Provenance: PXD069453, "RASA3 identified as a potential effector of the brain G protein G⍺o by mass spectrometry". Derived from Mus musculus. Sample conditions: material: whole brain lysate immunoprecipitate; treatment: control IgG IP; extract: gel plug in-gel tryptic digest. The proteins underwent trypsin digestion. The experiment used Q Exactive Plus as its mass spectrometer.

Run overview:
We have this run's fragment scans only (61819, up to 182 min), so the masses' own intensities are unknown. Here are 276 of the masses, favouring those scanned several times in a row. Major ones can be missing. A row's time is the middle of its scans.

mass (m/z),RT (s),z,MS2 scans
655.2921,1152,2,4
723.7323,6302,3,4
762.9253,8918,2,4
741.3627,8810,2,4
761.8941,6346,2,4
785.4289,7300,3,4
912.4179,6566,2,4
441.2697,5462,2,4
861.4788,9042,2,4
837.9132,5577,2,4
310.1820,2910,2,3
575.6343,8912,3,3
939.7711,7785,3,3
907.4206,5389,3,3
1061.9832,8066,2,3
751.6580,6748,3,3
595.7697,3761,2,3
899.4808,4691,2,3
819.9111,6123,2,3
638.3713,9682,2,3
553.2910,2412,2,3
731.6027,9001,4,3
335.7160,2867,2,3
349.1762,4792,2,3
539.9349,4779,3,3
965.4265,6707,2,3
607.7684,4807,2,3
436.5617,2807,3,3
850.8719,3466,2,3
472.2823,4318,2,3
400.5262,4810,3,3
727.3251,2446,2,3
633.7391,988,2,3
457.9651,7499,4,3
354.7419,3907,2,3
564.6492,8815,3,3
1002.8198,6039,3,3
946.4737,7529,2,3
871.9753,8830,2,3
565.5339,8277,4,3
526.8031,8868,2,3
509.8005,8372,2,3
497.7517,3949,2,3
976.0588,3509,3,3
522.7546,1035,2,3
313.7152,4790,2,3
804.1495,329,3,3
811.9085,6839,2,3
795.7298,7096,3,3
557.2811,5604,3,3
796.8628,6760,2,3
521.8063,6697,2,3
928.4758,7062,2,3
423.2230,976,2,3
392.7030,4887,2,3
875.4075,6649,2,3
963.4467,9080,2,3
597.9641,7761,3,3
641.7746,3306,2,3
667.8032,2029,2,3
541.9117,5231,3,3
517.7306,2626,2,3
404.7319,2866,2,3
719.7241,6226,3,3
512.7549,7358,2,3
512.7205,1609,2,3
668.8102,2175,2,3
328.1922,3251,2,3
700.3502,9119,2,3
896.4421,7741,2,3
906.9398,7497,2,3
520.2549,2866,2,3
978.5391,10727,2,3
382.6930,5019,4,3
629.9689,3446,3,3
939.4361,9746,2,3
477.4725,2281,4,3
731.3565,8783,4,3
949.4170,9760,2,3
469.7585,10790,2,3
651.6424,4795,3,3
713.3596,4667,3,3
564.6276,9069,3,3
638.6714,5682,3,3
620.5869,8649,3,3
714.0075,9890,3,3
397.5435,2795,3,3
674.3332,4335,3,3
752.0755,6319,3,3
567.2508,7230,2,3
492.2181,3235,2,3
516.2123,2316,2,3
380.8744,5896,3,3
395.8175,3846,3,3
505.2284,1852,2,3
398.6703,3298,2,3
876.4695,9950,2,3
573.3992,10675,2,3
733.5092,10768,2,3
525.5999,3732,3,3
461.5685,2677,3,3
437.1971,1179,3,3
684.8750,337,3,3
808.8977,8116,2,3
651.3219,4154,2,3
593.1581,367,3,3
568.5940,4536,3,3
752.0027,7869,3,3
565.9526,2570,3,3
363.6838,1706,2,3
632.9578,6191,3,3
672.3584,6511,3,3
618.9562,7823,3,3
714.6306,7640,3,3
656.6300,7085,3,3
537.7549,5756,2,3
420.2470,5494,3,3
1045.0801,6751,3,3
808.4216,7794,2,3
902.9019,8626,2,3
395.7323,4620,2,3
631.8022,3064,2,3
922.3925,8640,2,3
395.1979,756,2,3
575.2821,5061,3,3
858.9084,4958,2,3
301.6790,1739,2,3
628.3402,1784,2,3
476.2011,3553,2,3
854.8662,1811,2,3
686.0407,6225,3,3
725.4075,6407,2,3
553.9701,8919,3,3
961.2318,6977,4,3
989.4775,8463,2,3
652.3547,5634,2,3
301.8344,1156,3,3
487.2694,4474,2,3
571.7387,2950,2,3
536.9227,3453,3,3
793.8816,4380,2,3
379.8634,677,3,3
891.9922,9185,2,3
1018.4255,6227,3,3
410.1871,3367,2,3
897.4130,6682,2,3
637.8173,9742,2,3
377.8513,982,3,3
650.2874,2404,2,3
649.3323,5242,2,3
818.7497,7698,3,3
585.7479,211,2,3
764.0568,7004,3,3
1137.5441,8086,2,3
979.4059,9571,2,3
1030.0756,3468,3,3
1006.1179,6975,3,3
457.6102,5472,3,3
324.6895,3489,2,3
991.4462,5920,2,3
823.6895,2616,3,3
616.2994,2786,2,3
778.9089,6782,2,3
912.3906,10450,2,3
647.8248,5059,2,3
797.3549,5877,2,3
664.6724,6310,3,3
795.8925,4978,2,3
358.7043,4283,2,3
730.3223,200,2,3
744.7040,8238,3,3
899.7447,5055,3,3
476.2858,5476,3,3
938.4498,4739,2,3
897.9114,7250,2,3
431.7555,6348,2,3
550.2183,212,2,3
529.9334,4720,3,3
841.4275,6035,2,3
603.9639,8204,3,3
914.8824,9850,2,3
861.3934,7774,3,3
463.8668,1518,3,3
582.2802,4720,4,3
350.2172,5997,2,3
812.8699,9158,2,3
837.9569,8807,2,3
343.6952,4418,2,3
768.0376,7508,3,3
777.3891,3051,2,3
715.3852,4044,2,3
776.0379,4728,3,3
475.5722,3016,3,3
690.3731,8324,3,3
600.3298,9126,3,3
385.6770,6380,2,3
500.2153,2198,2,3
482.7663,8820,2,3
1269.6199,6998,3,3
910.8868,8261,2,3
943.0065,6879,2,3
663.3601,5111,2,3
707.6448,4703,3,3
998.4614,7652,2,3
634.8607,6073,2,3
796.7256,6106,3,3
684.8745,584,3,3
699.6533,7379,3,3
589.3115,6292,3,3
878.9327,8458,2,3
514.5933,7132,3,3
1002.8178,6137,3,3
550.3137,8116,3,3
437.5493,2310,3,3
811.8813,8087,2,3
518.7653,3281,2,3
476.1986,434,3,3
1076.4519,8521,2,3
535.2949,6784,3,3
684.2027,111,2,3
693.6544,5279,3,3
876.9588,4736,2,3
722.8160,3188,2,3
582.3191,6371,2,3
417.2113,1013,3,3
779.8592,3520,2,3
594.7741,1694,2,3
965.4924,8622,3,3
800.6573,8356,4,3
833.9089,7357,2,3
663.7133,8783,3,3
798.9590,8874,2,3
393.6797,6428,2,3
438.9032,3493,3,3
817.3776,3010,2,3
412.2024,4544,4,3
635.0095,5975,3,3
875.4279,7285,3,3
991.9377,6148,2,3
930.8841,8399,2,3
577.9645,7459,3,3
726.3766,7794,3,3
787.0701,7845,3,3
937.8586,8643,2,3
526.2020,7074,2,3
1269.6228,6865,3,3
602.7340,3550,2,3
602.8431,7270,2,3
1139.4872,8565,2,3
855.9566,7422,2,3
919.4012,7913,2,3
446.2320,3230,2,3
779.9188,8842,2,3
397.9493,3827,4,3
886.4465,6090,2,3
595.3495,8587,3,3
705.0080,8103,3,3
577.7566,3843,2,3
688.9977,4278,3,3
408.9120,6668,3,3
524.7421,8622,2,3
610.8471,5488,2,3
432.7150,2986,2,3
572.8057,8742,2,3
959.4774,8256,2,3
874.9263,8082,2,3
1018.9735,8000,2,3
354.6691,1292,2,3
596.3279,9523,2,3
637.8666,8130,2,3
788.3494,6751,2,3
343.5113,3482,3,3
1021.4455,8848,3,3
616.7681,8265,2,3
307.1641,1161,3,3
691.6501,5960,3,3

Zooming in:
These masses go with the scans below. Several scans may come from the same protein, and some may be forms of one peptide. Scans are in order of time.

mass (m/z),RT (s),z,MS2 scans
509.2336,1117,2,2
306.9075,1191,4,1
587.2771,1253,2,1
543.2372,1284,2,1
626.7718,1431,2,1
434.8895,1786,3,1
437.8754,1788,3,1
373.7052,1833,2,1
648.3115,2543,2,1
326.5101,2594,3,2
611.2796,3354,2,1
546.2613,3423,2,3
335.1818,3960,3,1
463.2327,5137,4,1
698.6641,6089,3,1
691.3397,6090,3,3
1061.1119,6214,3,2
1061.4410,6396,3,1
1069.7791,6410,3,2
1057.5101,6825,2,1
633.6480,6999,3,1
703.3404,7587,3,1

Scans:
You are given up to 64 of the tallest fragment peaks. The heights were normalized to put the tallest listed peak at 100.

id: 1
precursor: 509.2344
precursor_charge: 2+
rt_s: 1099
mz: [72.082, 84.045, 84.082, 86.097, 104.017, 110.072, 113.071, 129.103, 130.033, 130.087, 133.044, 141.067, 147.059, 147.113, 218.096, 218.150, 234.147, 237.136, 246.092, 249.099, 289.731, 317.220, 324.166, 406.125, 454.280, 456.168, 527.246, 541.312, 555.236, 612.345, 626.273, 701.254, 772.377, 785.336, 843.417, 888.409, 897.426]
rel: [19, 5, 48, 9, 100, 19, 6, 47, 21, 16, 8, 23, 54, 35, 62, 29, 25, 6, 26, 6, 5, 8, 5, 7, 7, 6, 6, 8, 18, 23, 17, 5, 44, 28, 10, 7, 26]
Identified fragments: 147.113 y1 +K, 218.150 y2 +A, 317.220 y3 +V, 454.280 y4 +H, 541.312 y5 +S, 612.345 y6 +A, 772.377 y7 +C(cam), 843.417 y8 +A, 246.092 b2 +C(pam)A, 406.125 b3 +C(cam), 701.254 b6 +ASH, 129.103 y1-18, 130.087 y1-17, 147.059 a1, 218.096 a2, 237.136 int(HV), 324.166 int(SHV), 456.168 int(C(cam)ASH), 72.082 imm V, 84.082 imm K-17, 110.072 imm H, 133.044 imm C(cam)
Possible identities:
  C(pam)AC(cam)ASHVAK (fairly high, 90%)
From: Drebrin (Dbn1, Q9QXS6)

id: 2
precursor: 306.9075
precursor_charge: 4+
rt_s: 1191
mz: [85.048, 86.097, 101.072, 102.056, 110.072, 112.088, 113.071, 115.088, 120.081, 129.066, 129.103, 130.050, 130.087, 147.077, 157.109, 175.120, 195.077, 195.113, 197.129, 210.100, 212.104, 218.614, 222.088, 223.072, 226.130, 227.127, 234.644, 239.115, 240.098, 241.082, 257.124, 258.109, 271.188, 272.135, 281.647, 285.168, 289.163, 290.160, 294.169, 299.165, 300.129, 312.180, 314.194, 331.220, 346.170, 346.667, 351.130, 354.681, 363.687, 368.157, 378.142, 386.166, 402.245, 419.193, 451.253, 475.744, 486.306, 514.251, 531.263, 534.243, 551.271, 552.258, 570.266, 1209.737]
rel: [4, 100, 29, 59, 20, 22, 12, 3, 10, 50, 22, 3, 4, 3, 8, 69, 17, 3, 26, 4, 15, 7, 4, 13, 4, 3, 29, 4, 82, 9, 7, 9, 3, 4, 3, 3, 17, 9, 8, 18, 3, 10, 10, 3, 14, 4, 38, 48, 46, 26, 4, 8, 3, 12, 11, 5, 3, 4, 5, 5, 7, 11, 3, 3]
Identified fragments: 175.120 y1 +R, 331.220 y2 +R, 234.644 y3^2 +H, 299.165 y4^2 +E, 363.687 y5^2 +E, 258.109 b2 +EQ, 386.166 b3 +Q, 157.109 y1-18, 314.194 y2-17, 451.253 y3-17, 226.130 y3-17^2, 290.160 y4-18^2, 354.681 y5-18^2, 475.744 y7-17^2, 240.098 b2-18, 241.082 b2-17, 368.157 b3-18, 102.056 a1, 257.124 int(QQ), 294.169 int(HR), 86.097 imm L/I, 101.072 imm Q, 110.072 imm H, 112.088 imm R-17
Possible identities:
  EQQIEEHRR (high, 99%)
From: Drebrin (Dbn1, Q9QXS6)

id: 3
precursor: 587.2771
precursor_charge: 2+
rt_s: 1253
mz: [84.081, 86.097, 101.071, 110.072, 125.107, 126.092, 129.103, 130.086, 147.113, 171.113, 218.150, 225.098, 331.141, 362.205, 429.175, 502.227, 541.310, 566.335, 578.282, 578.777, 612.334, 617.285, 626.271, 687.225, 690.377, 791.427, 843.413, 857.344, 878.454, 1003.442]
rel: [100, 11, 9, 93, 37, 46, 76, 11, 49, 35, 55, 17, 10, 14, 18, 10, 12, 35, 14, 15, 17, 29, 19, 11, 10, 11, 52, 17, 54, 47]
Against scan 1, this peptide measures about 156.09 Da heavier. Shared peaks include scan 1's y1, y2, y5 and y8. Moved by the same mass: that scan's b6 to 857.344 (b7 here).
Identified fragments: 147.113 y1 +K, 218.150 y2 +A, 541.310 y5 +SHV, 843.413 y8 +AC(cam)A, 1003.442 y9 +C(cam), 502.227 y9^2, 171.113 b1 +(ac)-K, 331.141 b2 +C(cam), 857.344 b7, 429.175 b7^2, 129.103 y1-18, 130.086 y1-17, 578.282 prec-18^2, 225.098 int(SH), 84.081 imm K-17, 110.072 imm H
Possible identities:
  (ac)-KC(cam)AC(cam)ASHVAK (fairly high, 90%)
From: Drebrin (Dbn1, Q9QXS6)

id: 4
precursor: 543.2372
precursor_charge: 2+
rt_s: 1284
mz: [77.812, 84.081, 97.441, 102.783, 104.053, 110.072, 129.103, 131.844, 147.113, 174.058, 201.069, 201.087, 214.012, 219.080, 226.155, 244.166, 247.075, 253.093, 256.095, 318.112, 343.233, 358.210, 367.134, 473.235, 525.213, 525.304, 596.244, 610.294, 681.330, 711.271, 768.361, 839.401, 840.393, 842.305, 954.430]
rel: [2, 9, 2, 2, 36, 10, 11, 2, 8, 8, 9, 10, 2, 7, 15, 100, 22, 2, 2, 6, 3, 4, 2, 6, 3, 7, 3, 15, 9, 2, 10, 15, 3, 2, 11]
Identified fragments: 147.113 y1 +K, 244.166 y2 +P, 358.210 y3 +N, 473.235 y4 +D, 610.294 y5 +H, 681.330 y6 +A, 768.361 y7 +S, 839.401 y8 +A, 954.430 y9 +D, 247.075 b2 +MD, 318.112 b3 +A, 842.305 b8, 129.103 y1-18, 226.155 y2-18, 219.080 a2, 253.093 int(HD), 367.134 int(HDN), 84.081 imm K-17, 104.053 imm M, 110.072 imm H
Possible identities:
  MDASAHDNPK (high, 99%)
From: WD repeat-containing protein 47 (Wdr47, Q8CGF6)

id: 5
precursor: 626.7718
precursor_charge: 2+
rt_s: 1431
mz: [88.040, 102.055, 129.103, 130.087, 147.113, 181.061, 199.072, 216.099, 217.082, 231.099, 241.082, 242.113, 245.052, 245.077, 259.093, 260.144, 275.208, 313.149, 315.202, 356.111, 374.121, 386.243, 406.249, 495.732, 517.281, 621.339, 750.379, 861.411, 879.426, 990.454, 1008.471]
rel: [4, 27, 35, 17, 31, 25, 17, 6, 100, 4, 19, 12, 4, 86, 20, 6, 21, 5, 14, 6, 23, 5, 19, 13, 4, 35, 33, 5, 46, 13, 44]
Identified fragments: 147.113 y1 +K, 275.208 y2 +K, 406.249 y3 +M, 621.339 y5 +SQ, 750.379 y6 +E, 879.426 y7 +E, 1008.471 y8 +E, 245.077 b2 +DE, 374.121 b3 +E, 129.103 y1-18, 130.087 y1-17, 517.281 y4-17, 861.411 y7-18, 990.454 y8-18, 495.732 y8-18^2, 356.111 b3-18, 88.040 a1, 217.082 a2, 216.099 int(SQ), 231.099 int(EE-28), 241.082 int(EE-18), 259.093 int(EE), 260.144 int(MK), 102.055 imm E
Possible identities:
  DEEEESQMKK (high, 99%)
From: Drebrin (Dbn1, Q9QXS6)

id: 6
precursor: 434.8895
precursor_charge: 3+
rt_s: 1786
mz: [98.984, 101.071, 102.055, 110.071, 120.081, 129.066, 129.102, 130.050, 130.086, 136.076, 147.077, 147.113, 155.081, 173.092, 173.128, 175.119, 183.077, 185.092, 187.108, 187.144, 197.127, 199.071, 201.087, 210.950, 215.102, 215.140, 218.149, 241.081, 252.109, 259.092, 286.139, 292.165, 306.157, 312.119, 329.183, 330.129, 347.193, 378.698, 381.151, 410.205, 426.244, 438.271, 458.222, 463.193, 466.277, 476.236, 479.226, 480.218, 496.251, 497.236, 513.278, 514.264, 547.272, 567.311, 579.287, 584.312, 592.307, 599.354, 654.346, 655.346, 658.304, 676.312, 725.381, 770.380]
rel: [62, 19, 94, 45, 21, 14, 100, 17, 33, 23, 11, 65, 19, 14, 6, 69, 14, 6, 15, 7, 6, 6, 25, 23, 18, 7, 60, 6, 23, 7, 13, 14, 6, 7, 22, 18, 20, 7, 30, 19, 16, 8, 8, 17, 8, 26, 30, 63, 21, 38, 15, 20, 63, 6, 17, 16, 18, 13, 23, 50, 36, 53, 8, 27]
Identified fragments: 147.113 y1 +K, 218.149 y2 +A, 347.193 y3 +E, 476.236 y4 +E, 547.272 y5 +A, 676.312 y6 +E, 514.264 b4, 378.698 b6^2 +LE, 129.102 y1-18, 130.086 y1-17, 329.183 y3-18, 458.222 y4-18, 658.304 y6-18, 410.205 b3-17, 496.251 b4-18, 497.236 b4-17, 312.119 int(EAE-18), 330.129 int(EAE), 101.071 imm Q, 102.055 imm E
Possible identities:
  (ac)-KQQSLEAEEAK (medium, 75%)
  K(ac)QQSLEAEEAK (very low, 5%)
The peaks do not settle the modification site.
From: Drebrin (Dbn1, Q9QXS6)

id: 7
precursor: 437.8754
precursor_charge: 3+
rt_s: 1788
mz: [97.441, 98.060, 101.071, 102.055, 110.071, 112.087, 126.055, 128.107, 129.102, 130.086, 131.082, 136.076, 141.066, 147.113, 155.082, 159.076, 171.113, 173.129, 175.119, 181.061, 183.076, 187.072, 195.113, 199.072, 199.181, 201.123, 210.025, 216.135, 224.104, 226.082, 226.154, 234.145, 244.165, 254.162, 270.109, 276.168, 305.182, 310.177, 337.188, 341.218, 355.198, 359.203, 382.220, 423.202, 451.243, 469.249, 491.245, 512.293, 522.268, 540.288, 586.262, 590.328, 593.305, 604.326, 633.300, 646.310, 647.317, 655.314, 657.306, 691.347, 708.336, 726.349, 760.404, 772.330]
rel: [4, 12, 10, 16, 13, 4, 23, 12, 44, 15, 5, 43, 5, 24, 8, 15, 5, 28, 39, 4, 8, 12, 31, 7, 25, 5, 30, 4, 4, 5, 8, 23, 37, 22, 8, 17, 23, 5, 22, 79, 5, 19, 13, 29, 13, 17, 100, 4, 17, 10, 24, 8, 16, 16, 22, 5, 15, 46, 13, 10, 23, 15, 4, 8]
Identified fragments: 175.119 y1 +R, 276.168 y2 +T, 423.202 y3 +M(ox), 586.262 y4 +Y, 657.306 y5 +A, 772.330 y6 +D, 254.162 b2 +RP, 382.220 b3 +Q, 469.249 b4 +S, 540.288 b5 +A, 655.314 b6 +D, 726.349 b7 +A, 359.203 y3-64, 522.268 y4-64, 593.305 y5-64, 451.243 b4-18, 708.336 b7-18, 512.293 a5, 101.071 imm Q, 112.087 imm R-17, 136.076 imm Y
Possible identities:
  RPQSADAYM(ox)TR (high, 99%)
From: WD repeat-containing protein 47 (Wdr47, Q8CGF6)

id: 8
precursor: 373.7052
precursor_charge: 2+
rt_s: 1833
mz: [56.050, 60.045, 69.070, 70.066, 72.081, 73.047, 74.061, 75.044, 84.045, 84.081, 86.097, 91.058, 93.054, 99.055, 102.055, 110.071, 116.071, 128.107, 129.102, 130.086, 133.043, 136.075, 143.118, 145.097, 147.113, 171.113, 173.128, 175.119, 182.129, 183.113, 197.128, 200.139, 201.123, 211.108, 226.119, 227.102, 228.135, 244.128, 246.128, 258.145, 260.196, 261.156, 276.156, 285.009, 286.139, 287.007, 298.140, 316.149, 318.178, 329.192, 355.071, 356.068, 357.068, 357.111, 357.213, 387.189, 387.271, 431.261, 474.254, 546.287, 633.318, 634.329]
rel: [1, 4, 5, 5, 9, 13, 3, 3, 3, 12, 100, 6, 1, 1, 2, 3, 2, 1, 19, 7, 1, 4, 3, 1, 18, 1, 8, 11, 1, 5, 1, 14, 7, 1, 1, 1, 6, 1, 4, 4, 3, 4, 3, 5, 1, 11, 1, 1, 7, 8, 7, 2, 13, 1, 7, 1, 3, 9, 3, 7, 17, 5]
Identified fragments: 147.113 y1 +K, 261.156 y2 +N, 318.178 y3 +G, 431.261 y4 +L, 546.287 y5 +D, 633.318 y6 +S, 201.123 b2 +IS, 316.149 b3 +D, 129.102 y1-18, 130.086 y1-17, 244.128 y2-17, 183.113 b2-18, 298.140 b3-18, 173.128 a2, 143.118 int(LG-28), 171.113 int(LG), 286.139 int(DLG), 60.045 imm S, 84.081 imm K-17, 86.097 imm L/I
Possible identities:
  ISDLGNK (high, 99%)
From: WD repeat-containing protein 47 (Wdr47, Q8CGF6)

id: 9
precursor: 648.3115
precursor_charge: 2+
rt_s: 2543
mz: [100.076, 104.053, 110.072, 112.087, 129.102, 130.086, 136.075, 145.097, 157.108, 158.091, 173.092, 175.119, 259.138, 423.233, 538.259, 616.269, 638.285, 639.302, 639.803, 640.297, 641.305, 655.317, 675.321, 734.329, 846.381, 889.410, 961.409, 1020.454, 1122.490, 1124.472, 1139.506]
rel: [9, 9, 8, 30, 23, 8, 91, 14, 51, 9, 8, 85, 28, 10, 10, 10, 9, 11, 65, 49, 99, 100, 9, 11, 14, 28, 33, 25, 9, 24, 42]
Compared with scan 7, the neutral mass is about 16.00 Da lighter. The peaks in common include that scan's b6 and y1. Moved by the same mass: that scan's y5 to 641.305.
Identified fragments: 175.119 y1 +R, 641.305 y5, 1139.506 y10, 655.317 b6, 889.410 b8 +AY, 1020.454 b9 +M, 157.108 y1-18, 158.091 y1-17, 259.138 y2-17, 1122.490 y10-17, 638.285 b6-17, 639.302 prec-18^2, 639.803 prec-17^2, 104.053 imm M, 112.087 imm R-17, 136.075 imm Y
Possible identities:
  RPQSADAYMTR (high, 99%)
From: WD repeat-containing protein 47 (Wdr47, Q8CGF6)

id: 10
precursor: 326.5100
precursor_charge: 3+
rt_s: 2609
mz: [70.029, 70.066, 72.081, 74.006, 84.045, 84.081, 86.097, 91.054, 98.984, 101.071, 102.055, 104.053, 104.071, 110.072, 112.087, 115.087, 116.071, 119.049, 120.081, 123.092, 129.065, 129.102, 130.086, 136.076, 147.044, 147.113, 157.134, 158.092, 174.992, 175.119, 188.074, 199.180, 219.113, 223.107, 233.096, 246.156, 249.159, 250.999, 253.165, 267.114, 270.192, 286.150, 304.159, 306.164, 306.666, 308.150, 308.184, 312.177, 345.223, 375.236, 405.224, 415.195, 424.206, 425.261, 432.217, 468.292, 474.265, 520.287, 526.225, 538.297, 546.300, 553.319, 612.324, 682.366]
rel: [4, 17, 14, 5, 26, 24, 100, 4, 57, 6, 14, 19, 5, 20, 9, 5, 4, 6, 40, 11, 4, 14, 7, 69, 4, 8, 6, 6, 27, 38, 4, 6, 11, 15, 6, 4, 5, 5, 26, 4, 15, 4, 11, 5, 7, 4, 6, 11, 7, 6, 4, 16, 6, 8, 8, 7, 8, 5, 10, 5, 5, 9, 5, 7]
Identified fragments: 175.119 y1 +R, 304.159 y2 +E, 432.217 y3 +Q, 270.192 b2 +LR, 546.300 b4 +FE, 158.092 y1-17, 286.150 y2-18, 415.195 y3-17, 424.206 y6-17^2, 253.165 b2-17, 84.045 imm E-18, 86.097 imm L/I, 101.071 imm Q, 102.055 imm E, 112.087 imm R-17, 120.081 imm F
Possible identities:
  LRFEQER (fairly high, 95%)
From: Drebrin (Dbn1, Q9QXS6) (or a close relative)

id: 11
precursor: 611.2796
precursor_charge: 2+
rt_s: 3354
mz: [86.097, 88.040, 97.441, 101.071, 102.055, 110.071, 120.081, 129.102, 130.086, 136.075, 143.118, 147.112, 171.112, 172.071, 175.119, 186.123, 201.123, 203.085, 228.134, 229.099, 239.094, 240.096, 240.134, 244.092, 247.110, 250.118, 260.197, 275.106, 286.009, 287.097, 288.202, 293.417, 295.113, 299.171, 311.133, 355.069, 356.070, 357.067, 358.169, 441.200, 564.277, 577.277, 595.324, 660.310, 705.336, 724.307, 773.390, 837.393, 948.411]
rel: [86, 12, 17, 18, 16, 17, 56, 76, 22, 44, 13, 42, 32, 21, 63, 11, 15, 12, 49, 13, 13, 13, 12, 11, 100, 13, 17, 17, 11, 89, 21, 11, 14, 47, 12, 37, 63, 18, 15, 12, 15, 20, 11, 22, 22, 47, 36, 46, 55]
Identified fragments: none made
Possible identities: unidentified

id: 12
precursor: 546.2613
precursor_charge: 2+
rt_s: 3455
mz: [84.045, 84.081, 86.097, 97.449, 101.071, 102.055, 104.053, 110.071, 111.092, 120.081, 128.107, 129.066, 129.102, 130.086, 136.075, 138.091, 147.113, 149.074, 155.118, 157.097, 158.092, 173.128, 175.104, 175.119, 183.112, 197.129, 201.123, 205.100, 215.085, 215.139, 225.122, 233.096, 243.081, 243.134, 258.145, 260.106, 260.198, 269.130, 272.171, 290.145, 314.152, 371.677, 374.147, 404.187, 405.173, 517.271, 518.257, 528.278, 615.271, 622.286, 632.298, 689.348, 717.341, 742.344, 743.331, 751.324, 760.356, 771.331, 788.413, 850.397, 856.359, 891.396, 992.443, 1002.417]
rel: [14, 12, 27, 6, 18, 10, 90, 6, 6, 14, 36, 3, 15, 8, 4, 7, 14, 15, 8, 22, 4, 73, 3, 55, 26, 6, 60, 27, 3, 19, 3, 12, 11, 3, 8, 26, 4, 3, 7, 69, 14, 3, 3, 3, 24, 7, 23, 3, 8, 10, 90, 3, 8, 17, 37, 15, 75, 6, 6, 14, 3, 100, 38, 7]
Identified fragments: none made
Possible identities: unassigned

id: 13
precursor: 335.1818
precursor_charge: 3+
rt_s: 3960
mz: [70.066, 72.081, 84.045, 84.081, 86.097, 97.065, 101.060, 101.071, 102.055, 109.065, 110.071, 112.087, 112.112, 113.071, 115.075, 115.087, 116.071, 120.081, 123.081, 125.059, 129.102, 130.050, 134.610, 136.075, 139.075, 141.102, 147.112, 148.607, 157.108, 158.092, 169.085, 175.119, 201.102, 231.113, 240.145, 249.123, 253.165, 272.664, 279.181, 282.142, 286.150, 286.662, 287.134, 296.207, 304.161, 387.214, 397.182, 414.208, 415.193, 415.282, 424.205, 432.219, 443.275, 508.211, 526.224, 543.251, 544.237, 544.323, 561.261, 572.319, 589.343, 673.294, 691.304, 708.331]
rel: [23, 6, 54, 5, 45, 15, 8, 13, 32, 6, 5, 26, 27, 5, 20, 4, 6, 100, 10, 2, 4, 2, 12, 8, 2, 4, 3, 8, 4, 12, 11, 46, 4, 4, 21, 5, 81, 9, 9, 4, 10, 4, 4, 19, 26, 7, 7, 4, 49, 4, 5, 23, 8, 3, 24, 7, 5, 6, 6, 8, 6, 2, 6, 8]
Compared with scan 10, this peptide measures about 26.02 Da heavier. Shared peaks include scan 10's y1, y2 and y3. Moved by the same mass: scan 10's b2 to 296.207, b4 to 572.319.
Identified fragments: 175.119 y1 +R, 304.161 y2 +E, 432.219 y3 +Q, 561.261 y4 +E, 708.331 y5 +F, 296.207 b2 +(+26)-LR, 148.607 b2^2, 443.275 b3 +F, 572.319 b4 +E, 286.662 b4^2, 157.108 y1-18, 158.092 y1-17, 286.150 y2-18, 287.134 y2-17, 414.208 y3-18, 415.193 y3-17, 543.251 y4-18, 544.237 y4-17, 691.304 y5-17, 424.205 y6-17^2, 279.181 b2-17, 112.112 a1, 415.282 a3, 544.323 a4, 84.045 imm E-18, 86.097 imm L/I, 101.071 imm Q, 102.055 imm E, 112.087 imm R-17, 120.081 imm F
Possible identities:
  (+26)-LRFEQER (fairly high, 90%)
From: Drebrin (Dbn1, Q9QXS6) (or a close relative)

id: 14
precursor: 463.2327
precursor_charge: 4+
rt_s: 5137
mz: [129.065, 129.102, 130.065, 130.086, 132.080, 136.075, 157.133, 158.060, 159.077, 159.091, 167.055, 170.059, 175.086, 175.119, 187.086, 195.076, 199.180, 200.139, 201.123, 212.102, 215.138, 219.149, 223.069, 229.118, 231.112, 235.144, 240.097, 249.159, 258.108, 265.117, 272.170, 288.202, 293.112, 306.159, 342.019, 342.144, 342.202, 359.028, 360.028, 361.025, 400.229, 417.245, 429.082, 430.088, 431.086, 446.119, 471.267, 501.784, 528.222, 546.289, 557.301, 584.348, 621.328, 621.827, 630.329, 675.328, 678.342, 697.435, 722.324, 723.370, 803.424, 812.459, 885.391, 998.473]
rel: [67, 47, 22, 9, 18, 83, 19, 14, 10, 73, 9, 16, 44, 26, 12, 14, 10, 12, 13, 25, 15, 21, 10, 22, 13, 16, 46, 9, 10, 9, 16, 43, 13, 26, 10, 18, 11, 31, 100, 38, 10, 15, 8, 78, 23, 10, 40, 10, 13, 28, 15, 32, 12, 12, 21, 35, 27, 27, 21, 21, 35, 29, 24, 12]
Identified fragments: 175.119 y1 +R, 288.202 y2 +L, 417.245 y3 +E, 546.289 y4 +E, 675.328 y5 +E, 803.424 y6 +K, 501.784 y8^2 +AK, 630.329 y10^2 +EQ, 723.370 y11^2 +W, 258.108 b2 +EQ, 557.301 y9-17^2, 621.328 y10-18^2, 240.097 b2-18, 159.091 imm W, 621.827 y10-18^2 M+1
Possible identities:
  EQFWEQAKKEEELR (high, 99%)
From: Drebrin (Dbn1, Q9QXS6)

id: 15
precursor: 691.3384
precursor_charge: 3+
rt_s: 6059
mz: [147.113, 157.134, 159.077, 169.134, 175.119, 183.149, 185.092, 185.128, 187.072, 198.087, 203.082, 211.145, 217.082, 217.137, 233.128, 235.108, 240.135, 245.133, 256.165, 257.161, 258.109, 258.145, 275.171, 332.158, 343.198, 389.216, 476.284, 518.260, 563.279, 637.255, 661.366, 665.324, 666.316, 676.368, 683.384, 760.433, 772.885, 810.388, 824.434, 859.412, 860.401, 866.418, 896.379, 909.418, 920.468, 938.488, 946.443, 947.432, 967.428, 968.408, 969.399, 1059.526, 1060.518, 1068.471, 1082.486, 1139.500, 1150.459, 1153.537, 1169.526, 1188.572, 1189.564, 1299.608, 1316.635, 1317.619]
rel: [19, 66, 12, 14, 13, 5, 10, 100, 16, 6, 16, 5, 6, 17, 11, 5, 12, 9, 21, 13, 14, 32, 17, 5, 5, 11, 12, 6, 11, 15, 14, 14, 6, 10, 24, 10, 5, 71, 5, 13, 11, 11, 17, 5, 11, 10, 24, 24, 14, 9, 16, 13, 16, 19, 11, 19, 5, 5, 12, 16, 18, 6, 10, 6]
Identified fragments: 147.113 y1 +K, 275.171 y2 +Q, 389.216 y3 +N, 518.260 y4 +E, 665.324 y5 +F, 859.412 y7 +GH, 946.443 y8 +S, 1059.526 y9 +L, 1188.572 y10 +E, 1316.635 y11 +Q, 185.128 b2 +LA, 256.165 b3 +A, 343.198 b4 +S, 257.161 y2-18, 258.145 y2-17, 1299.608 y11-17, 157.134 a2
Possible identities:
  LAASGEGGLQELSGHFENQK (high, 99%)
From: Drebrin (Dbn1, Q9QXS6)

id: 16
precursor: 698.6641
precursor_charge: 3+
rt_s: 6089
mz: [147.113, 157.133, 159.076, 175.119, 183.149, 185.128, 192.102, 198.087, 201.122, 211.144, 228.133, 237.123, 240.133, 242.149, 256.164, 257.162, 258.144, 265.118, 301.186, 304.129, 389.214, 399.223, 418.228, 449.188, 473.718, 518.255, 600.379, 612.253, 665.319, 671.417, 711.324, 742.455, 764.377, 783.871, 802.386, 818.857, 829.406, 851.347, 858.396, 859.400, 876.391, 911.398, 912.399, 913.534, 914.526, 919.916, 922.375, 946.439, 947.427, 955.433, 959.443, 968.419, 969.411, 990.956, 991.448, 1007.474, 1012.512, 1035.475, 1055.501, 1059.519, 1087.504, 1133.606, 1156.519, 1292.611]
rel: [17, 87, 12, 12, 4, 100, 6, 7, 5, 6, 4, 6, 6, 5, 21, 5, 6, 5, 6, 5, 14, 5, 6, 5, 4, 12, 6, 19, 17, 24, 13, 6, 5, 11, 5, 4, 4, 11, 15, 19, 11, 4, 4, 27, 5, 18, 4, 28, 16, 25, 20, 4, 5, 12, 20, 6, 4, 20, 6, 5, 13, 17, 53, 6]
Compared with scan 15, the neutral mass is about 21.98 Da heavier. The peaks in common include scan 15's b3, y1, y3, y4, y5, y7, y8 and y9.
Identified fragments: 147.113 y1 +K, 389.214 y3 +NQ, 518.255 y4 +E, 665.319 y5 +F, 802.386 y6 +H, 859.400 y7 +G, 946.439 y8 +S, 473.718 y8^2, 1059.519 y9 +L, 876.391 y16^2, 919.916 y17^2 +S, 955.433 y18^2 +A, 990.956 y19^2 +A, 185.128 b2 +LA, 256.164 b3 +A, 1035.475 b11, 1292.611 b14 +LSG, 257.162 y2-18, 258.144 y2-17, 911.398 y17-17^2, 157.133 a2, 1007.474 a11, 159.076 int(AS), 201.122 int(LS), 228.133 int(GGL), 242.149 int(LQ), 991.448 y19^2 M+1
Possible identities:
  LAASGEGGLQELSGHFENQK with a sodium ion in place of a proton (+21.982 Da) (unlocalised) (fairly high, 90%)
From: Drebrin (Dbn1, Q9QXS6)

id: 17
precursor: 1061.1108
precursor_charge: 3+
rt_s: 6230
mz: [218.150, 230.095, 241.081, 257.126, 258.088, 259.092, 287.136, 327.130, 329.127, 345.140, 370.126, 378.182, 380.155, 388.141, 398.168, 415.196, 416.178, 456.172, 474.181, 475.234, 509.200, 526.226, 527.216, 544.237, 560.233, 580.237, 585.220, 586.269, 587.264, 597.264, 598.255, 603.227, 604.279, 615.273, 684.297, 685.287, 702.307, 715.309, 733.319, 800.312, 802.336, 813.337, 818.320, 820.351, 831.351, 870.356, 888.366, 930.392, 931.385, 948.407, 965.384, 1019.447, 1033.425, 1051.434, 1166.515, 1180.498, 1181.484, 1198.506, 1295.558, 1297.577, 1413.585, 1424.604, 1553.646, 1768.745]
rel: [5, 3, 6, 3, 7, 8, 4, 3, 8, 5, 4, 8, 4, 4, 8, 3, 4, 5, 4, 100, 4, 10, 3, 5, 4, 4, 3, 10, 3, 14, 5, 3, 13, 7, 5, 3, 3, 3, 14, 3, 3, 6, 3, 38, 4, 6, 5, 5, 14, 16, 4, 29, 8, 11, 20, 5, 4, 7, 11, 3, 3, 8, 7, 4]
Identified fragments: 218.150 y2 +AK, 378.182 y3 +C(cam), 475.234 y4 +P, 604.279 y5 +E, 733.319 y6 +E, 820.351 y7 +S, 948.407 y8 +Q, 1019.447 y9 +A, 1166.515 y10 +F, 1295.558 y11 +E, 1424.604 y12 +E, 1553.646 y13 +E, 1768.745 y15 +SQ, 416.178 b4, 544.237 b5 +Q, 615.273 b6 +A, 702.307 b7 +S, 831.351 b8 +E, 888.366 b9 +G, 1051.434 b10 +Y, 1198.506 b11 +F, 1413.585 b13 +SQ, 586.269 y5-18, 715.309 y6-18, 802.336 y7-18, 930.392 y8-18, 931.385 y8-17, 398.168 b4-18, 526.226 b5-18, 527.216 b5-17, 597.264 b6-18, 684.297 b7-18, 813.337 b8-18, 870.356 b9-18, 1033.425 b10-18, 1180.498 b11-18, 1181.484 b11-17, 241.081 int(EE-18), 257.126 int(QQ), 259.092 int(EE), 287.136 int(GTQ), 327.130 int(SQE-18), 329.127 int(PC(cam)A), 345.140 int(SQE), 415.196 int(GTQQ), 474.181 int(SQEE)
Possible identities:
  EGTQQASEGYFSQSQEEEFAQSEEPC(cam)AK (high, 99%)
From: a variant or close relative of Drebrin (Dbn1, Q9QXS6)

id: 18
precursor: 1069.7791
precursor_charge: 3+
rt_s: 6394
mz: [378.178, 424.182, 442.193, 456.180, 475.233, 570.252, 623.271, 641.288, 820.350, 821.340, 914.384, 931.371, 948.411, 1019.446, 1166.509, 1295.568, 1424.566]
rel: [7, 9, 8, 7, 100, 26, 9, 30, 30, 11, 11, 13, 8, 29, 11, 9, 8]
Identified fragments: 378.178 y3 +C(cam)AK, 475.233 y4 +P, 820.350 y7 +SEE, 948.411 y8 +Q, 1019.446 y9 +A, 1166.509 y10 +F, 442.193 b4, 570.252 b5 +Q, 641.288 b6 +A, 914.384 b9 +SEG, 424.182 b4-18
Possible identities:
  (+26)-EGTQQASEGYFSQSQEEEFAQSEEPC(cam)AK (low, 40%)
From: a variant or close relative of Drebrin (Dbn1, Q9QXS6), if the peptide is right

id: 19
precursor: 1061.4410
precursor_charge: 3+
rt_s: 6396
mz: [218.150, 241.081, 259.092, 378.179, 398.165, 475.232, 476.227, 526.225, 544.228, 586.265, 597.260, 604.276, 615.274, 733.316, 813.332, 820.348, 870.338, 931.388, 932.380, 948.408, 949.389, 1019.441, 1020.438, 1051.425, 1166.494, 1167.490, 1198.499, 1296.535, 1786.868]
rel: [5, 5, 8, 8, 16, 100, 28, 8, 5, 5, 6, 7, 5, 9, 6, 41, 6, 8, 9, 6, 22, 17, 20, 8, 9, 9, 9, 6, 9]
Compared with scan 17, this peptide measures about 0.99 Da heavier. Recurring here: that scan's b10, b11, y2, y3, y4, y5, y6 and y7. Moved by the same mass: that scan's y8 to 949.389, y9 to 1020.438, y10 to 1167.490, y11 to 1296.535.
Identified fragments: 218.150 y2 +AK, 378.179 y3 +C(cam), 475.232 y4 +P, 604.276 y5 +E, 733.316 y6 +E, 820.348 y7 +S, 949.389 y8 +Q(deam), 1020.438 y9 +A, 1167.490 y10 +F, 1296.535 y11 +E, 544.228 b5, 615.274 b6 +A, 1051.425 b10, 1198.499 b11 +F, 586.265 y5-18, 931.388 y8-18, 398.165 b4-18, 526.225 b5-18, 597.260 b6-18, 813.332 b8-18, 241.081 int(EE-18), 259.092 int(EE)
Possible identities:
  EGTQQASEGYFSQSQEEEFAQ(deam)SEEPC(cam)AK (medium, 70%)
  EGTQQASEGYFSQSQEEEFAQSEEPC(cam)AK selected as M+1 (very low, 10%)
  EGTQQASEGYFSQSQ(deam)EEEFAQSEEPC(cam)AK (very low, 5%)
From: a variant or close relative of Drebrin (Dbn1, Q9QXS6)

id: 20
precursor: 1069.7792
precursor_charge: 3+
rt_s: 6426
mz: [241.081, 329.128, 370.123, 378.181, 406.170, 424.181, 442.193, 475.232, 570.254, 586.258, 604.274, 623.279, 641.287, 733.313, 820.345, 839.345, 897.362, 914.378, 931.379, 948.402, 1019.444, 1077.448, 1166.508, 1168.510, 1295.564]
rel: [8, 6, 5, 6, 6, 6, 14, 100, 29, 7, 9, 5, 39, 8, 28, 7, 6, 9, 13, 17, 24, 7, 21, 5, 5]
Compared with scan 17, this peptide measures about 26.01 Da heavier. The peaks in common include scan 17's y4, y5, y6, y7, y8, y9, y10 and y11. Shifted by that mass: scan 17's b4 to 442.193, b5 to 570.254, b6 to 641.287, b9 to 914.378, b10 to 1077.448.
Identified fragments: 378.181 y3 +C(cam)AK, 475.232 y4 +P, 604.274 y5 +E, 733.313 y6 +E, 820.345 y7 +S, 948.402 y8 +Q, 1019.444 y9 +A, 1166.508 y10 +F, 1295.564 y11 +E, 442.193 b4, 570.254 b5 +Q, 641.287 b6 +A, 914.378 b9 +SEG, 1077.448 b10 +Y, 586.258 y5-18, 931.379 y8-17, 424.181 b4-18, 623.279 b6-18, 839.345 b8-18, 897.362 b9-17, 329.128 int(PC(cam)A)
Possible identities:
  (+26)-EGTQQASEGYFSQSQEEEFAQSEEPC(cam)AK (fairly high, 90%)
From: a variant or close relative of Drebrin (Dbn1, Q9QXS6)

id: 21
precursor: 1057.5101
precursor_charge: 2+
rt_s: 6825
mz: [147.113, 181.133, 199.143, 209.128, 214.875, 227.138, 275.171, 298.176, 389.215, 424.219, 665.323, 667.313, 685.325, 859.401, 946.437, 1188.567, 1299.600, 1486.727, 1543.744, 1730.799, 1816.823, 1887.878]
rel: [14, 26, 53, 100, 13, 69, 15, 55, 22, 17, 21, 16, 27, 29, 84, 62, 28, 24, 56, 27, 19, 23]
Against scan 15, the neutral mass is about 42.01 Da heavier. The peaks in common include scan 15's y1, y2, y3, y5, y7, y8 and y10. Moved by the same mass: scan 15's b2 to 227.138, b3 to 298.176.
Identified fragments: 147.113 y1 +K, 275.171 y2 +Q, 389.215 y3 +N, 665.323 y5 +FE, 859.401 y7 +GH, 946.437 y8 +S, 1188.567 y10 +EL, 1486.727 y13 +GLQ, 1543.744 y14 +G, 1816.823 y17 +SGE, 1887.878 y18 +A, 227.138 b2 +(ac)-LA, 298.176 b3 +A, 685.325 b8, 1299.600 y11-17, 209.128 b2-18, 424.219 b5-18, 667.313 b8-18, 199.143 a2
Possible identities:
  (ac)-LAASGEGGLQELSGHFENQK (fairly high, 90%)
From: Drebrin (Dbn1, Q9QXS6)

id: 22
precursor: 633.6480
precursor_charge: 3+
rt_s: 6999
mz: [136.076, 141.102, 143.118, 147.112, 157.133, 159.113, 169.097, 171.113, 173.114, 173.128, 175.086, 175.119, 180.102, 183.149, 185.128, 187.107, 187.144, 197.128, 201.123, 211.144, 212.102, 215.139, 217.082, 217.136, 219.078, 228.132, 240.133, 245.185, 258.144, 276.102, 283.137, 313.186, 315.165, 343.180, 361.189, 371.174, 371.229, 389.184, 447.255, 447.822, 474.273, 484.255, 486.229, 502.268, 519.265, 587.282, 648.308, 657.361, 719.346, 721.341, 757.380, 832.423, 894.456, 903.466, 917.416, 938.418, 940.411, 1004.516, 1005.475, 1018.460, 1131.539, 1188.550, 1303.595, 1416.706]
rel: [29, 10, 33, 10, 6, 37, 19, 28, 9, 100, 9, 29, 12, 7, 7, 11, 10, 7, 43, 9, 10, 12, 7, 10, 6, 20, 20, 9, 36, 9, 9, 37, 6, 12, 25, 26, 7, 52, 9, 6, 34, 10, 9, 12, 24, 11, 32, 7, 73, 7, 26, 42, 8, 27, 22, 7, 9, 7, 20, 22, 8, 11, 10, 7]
Identified fragments: 147.112 y1 +K, 486.229 y4 +SHD, 587.282 y5 +T, 757.380 y7 +GL, 917.416 y8 +C(cam), 1018.460 y9 +T, 1131.539 y10 +L, 1188.550 y11 +G, 1303.595 y12 +D, 201.123 b2 +SL, 315.165 b3 +N, 173.128 a2, 283.137 int(NPA)
Possible identities:
  SLNPALDGLTC(cam)GLTSHDK (high, 99%)
From: WD repeat-containing protein 47 (Wdr47, Q8CGF6)

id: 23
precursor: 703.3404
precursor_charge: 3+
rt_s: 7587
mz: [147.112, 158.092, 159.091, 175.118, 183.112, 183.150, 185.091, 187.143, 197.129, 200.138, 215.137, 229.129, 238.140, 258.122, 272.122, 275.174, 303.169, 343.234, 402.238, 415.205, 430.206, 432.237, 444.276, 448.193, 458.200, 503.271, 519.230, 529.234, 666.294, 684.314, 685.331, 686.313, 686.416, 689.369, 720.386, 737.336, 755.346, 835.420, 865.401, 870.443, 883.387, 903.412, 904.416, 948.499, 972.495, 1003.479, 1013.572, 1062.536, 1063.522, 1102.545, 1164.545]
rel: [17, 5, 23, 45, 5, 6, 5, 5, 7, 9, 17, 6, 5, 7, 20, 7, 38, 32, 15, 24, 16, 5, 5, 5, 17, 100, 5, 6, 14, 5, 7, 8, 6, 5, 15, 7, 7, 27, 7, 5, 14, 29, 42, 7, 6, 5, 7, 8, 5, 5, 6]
Identified fragments: 147.112 y1 +K, 343.234 y3 +PV, 444.276 y4 +T, 720.386 y6 +Q(deam)F, 835.420 y7 +D, 948.499 y8 +L, 1062.536 y9 +N, 684.314 b7, 755.346 b8 +A, 883.387 b16^2, 448.193 b5-18, 519.230 b6-18, 666.294 b7-18, 737.336 b8-18, 865.401 b9-18, 686.313 b13-17^2
Possible identities:
  EGAAHAFAQYNLDQ(deam)FTPVK (high, 98%)
From: F-actin-capping protein subunit alpha-2 (Capza2, P47754)

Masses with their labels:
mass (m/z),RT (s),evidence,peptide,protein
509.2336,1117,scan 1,C(pam)AC(cam)ASHVAK,Dbn1
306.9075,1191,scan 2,EQQIEEHRR,Dbn1
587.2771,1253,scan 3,(ac)-KC(cam)AC(cam)ASHVAK,Dbn1
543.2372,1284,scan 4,MDASAHDNPK,Wdr47
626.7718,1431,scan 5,DEEEESQMKK,Dbn1
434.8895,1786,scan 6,(ac)-KQQSLEAEEAK (site uncertain),Dbn1
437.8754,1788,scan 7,RPQSADAYM(ox)TR,Wdr47
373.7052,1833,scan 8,ISDLGNK,Wdr47
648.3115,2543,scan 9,RPQSADAYMTR,Wdr47
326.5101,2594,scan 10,LRFEQER,Dbn1 (or a close relative)
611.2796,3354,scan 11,unlabelled,-
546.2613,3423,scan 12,unlabelled,-
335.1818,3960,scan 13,(+26)-LRFEQER,Dbn1 (or a close relative)
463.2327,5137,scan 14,EQFWEQAKKEEELR,Dbn1
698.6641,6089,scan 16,LAASGEGGLQELSGHFENQK + a sodium ion in place of a proton (+21.982 Da) (site open),Dbn1
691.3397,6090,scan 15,LAASGEGGLQELSGHFENQK,Dbn1
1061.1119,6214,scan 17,EGTQQASEGYFSQSQEEEFAQSEEPC(cam)AK,a variant or close relative of Dbn1
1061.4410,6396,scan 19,EGTQQASEGYFSQSQEEEFAQ(deam)SEEPC(cam)AK (modification uncertain),a variant or close relative of Dbn1
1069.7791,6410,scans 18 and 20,(+26)-EGTQQASEGYFSQSQEEEFAQSEEPC(cam)AK,a variant or close relative of Dbn1
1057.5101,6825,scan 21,(ac)-LAASGEGGLQELSGHFENQK,Dbn1
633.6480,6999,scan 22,SLNPALDGLTC(cam)GLTSHDK,Wdr47
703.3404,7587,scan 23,EGAAHAFAQYNLDQ(deam)FTPVK,Capza2

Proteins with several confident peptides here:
- Scans 1, 2, 3, 5, 6, 10, 13, 14, 15, 16, 17, 19, 20 and 21: 9 peptides of Drebrin (Dbn1, Q9QXS6) or of its close relatives. Scan 18 may belong here too.
- Scans 4, 7, 8, 9 and 22: 4 peptides of WD repeat-containing protein 47 (Wdr47, Q8CGF6). These scans cover residues 301-329, 331-337 and 640-649 of its 920 residues.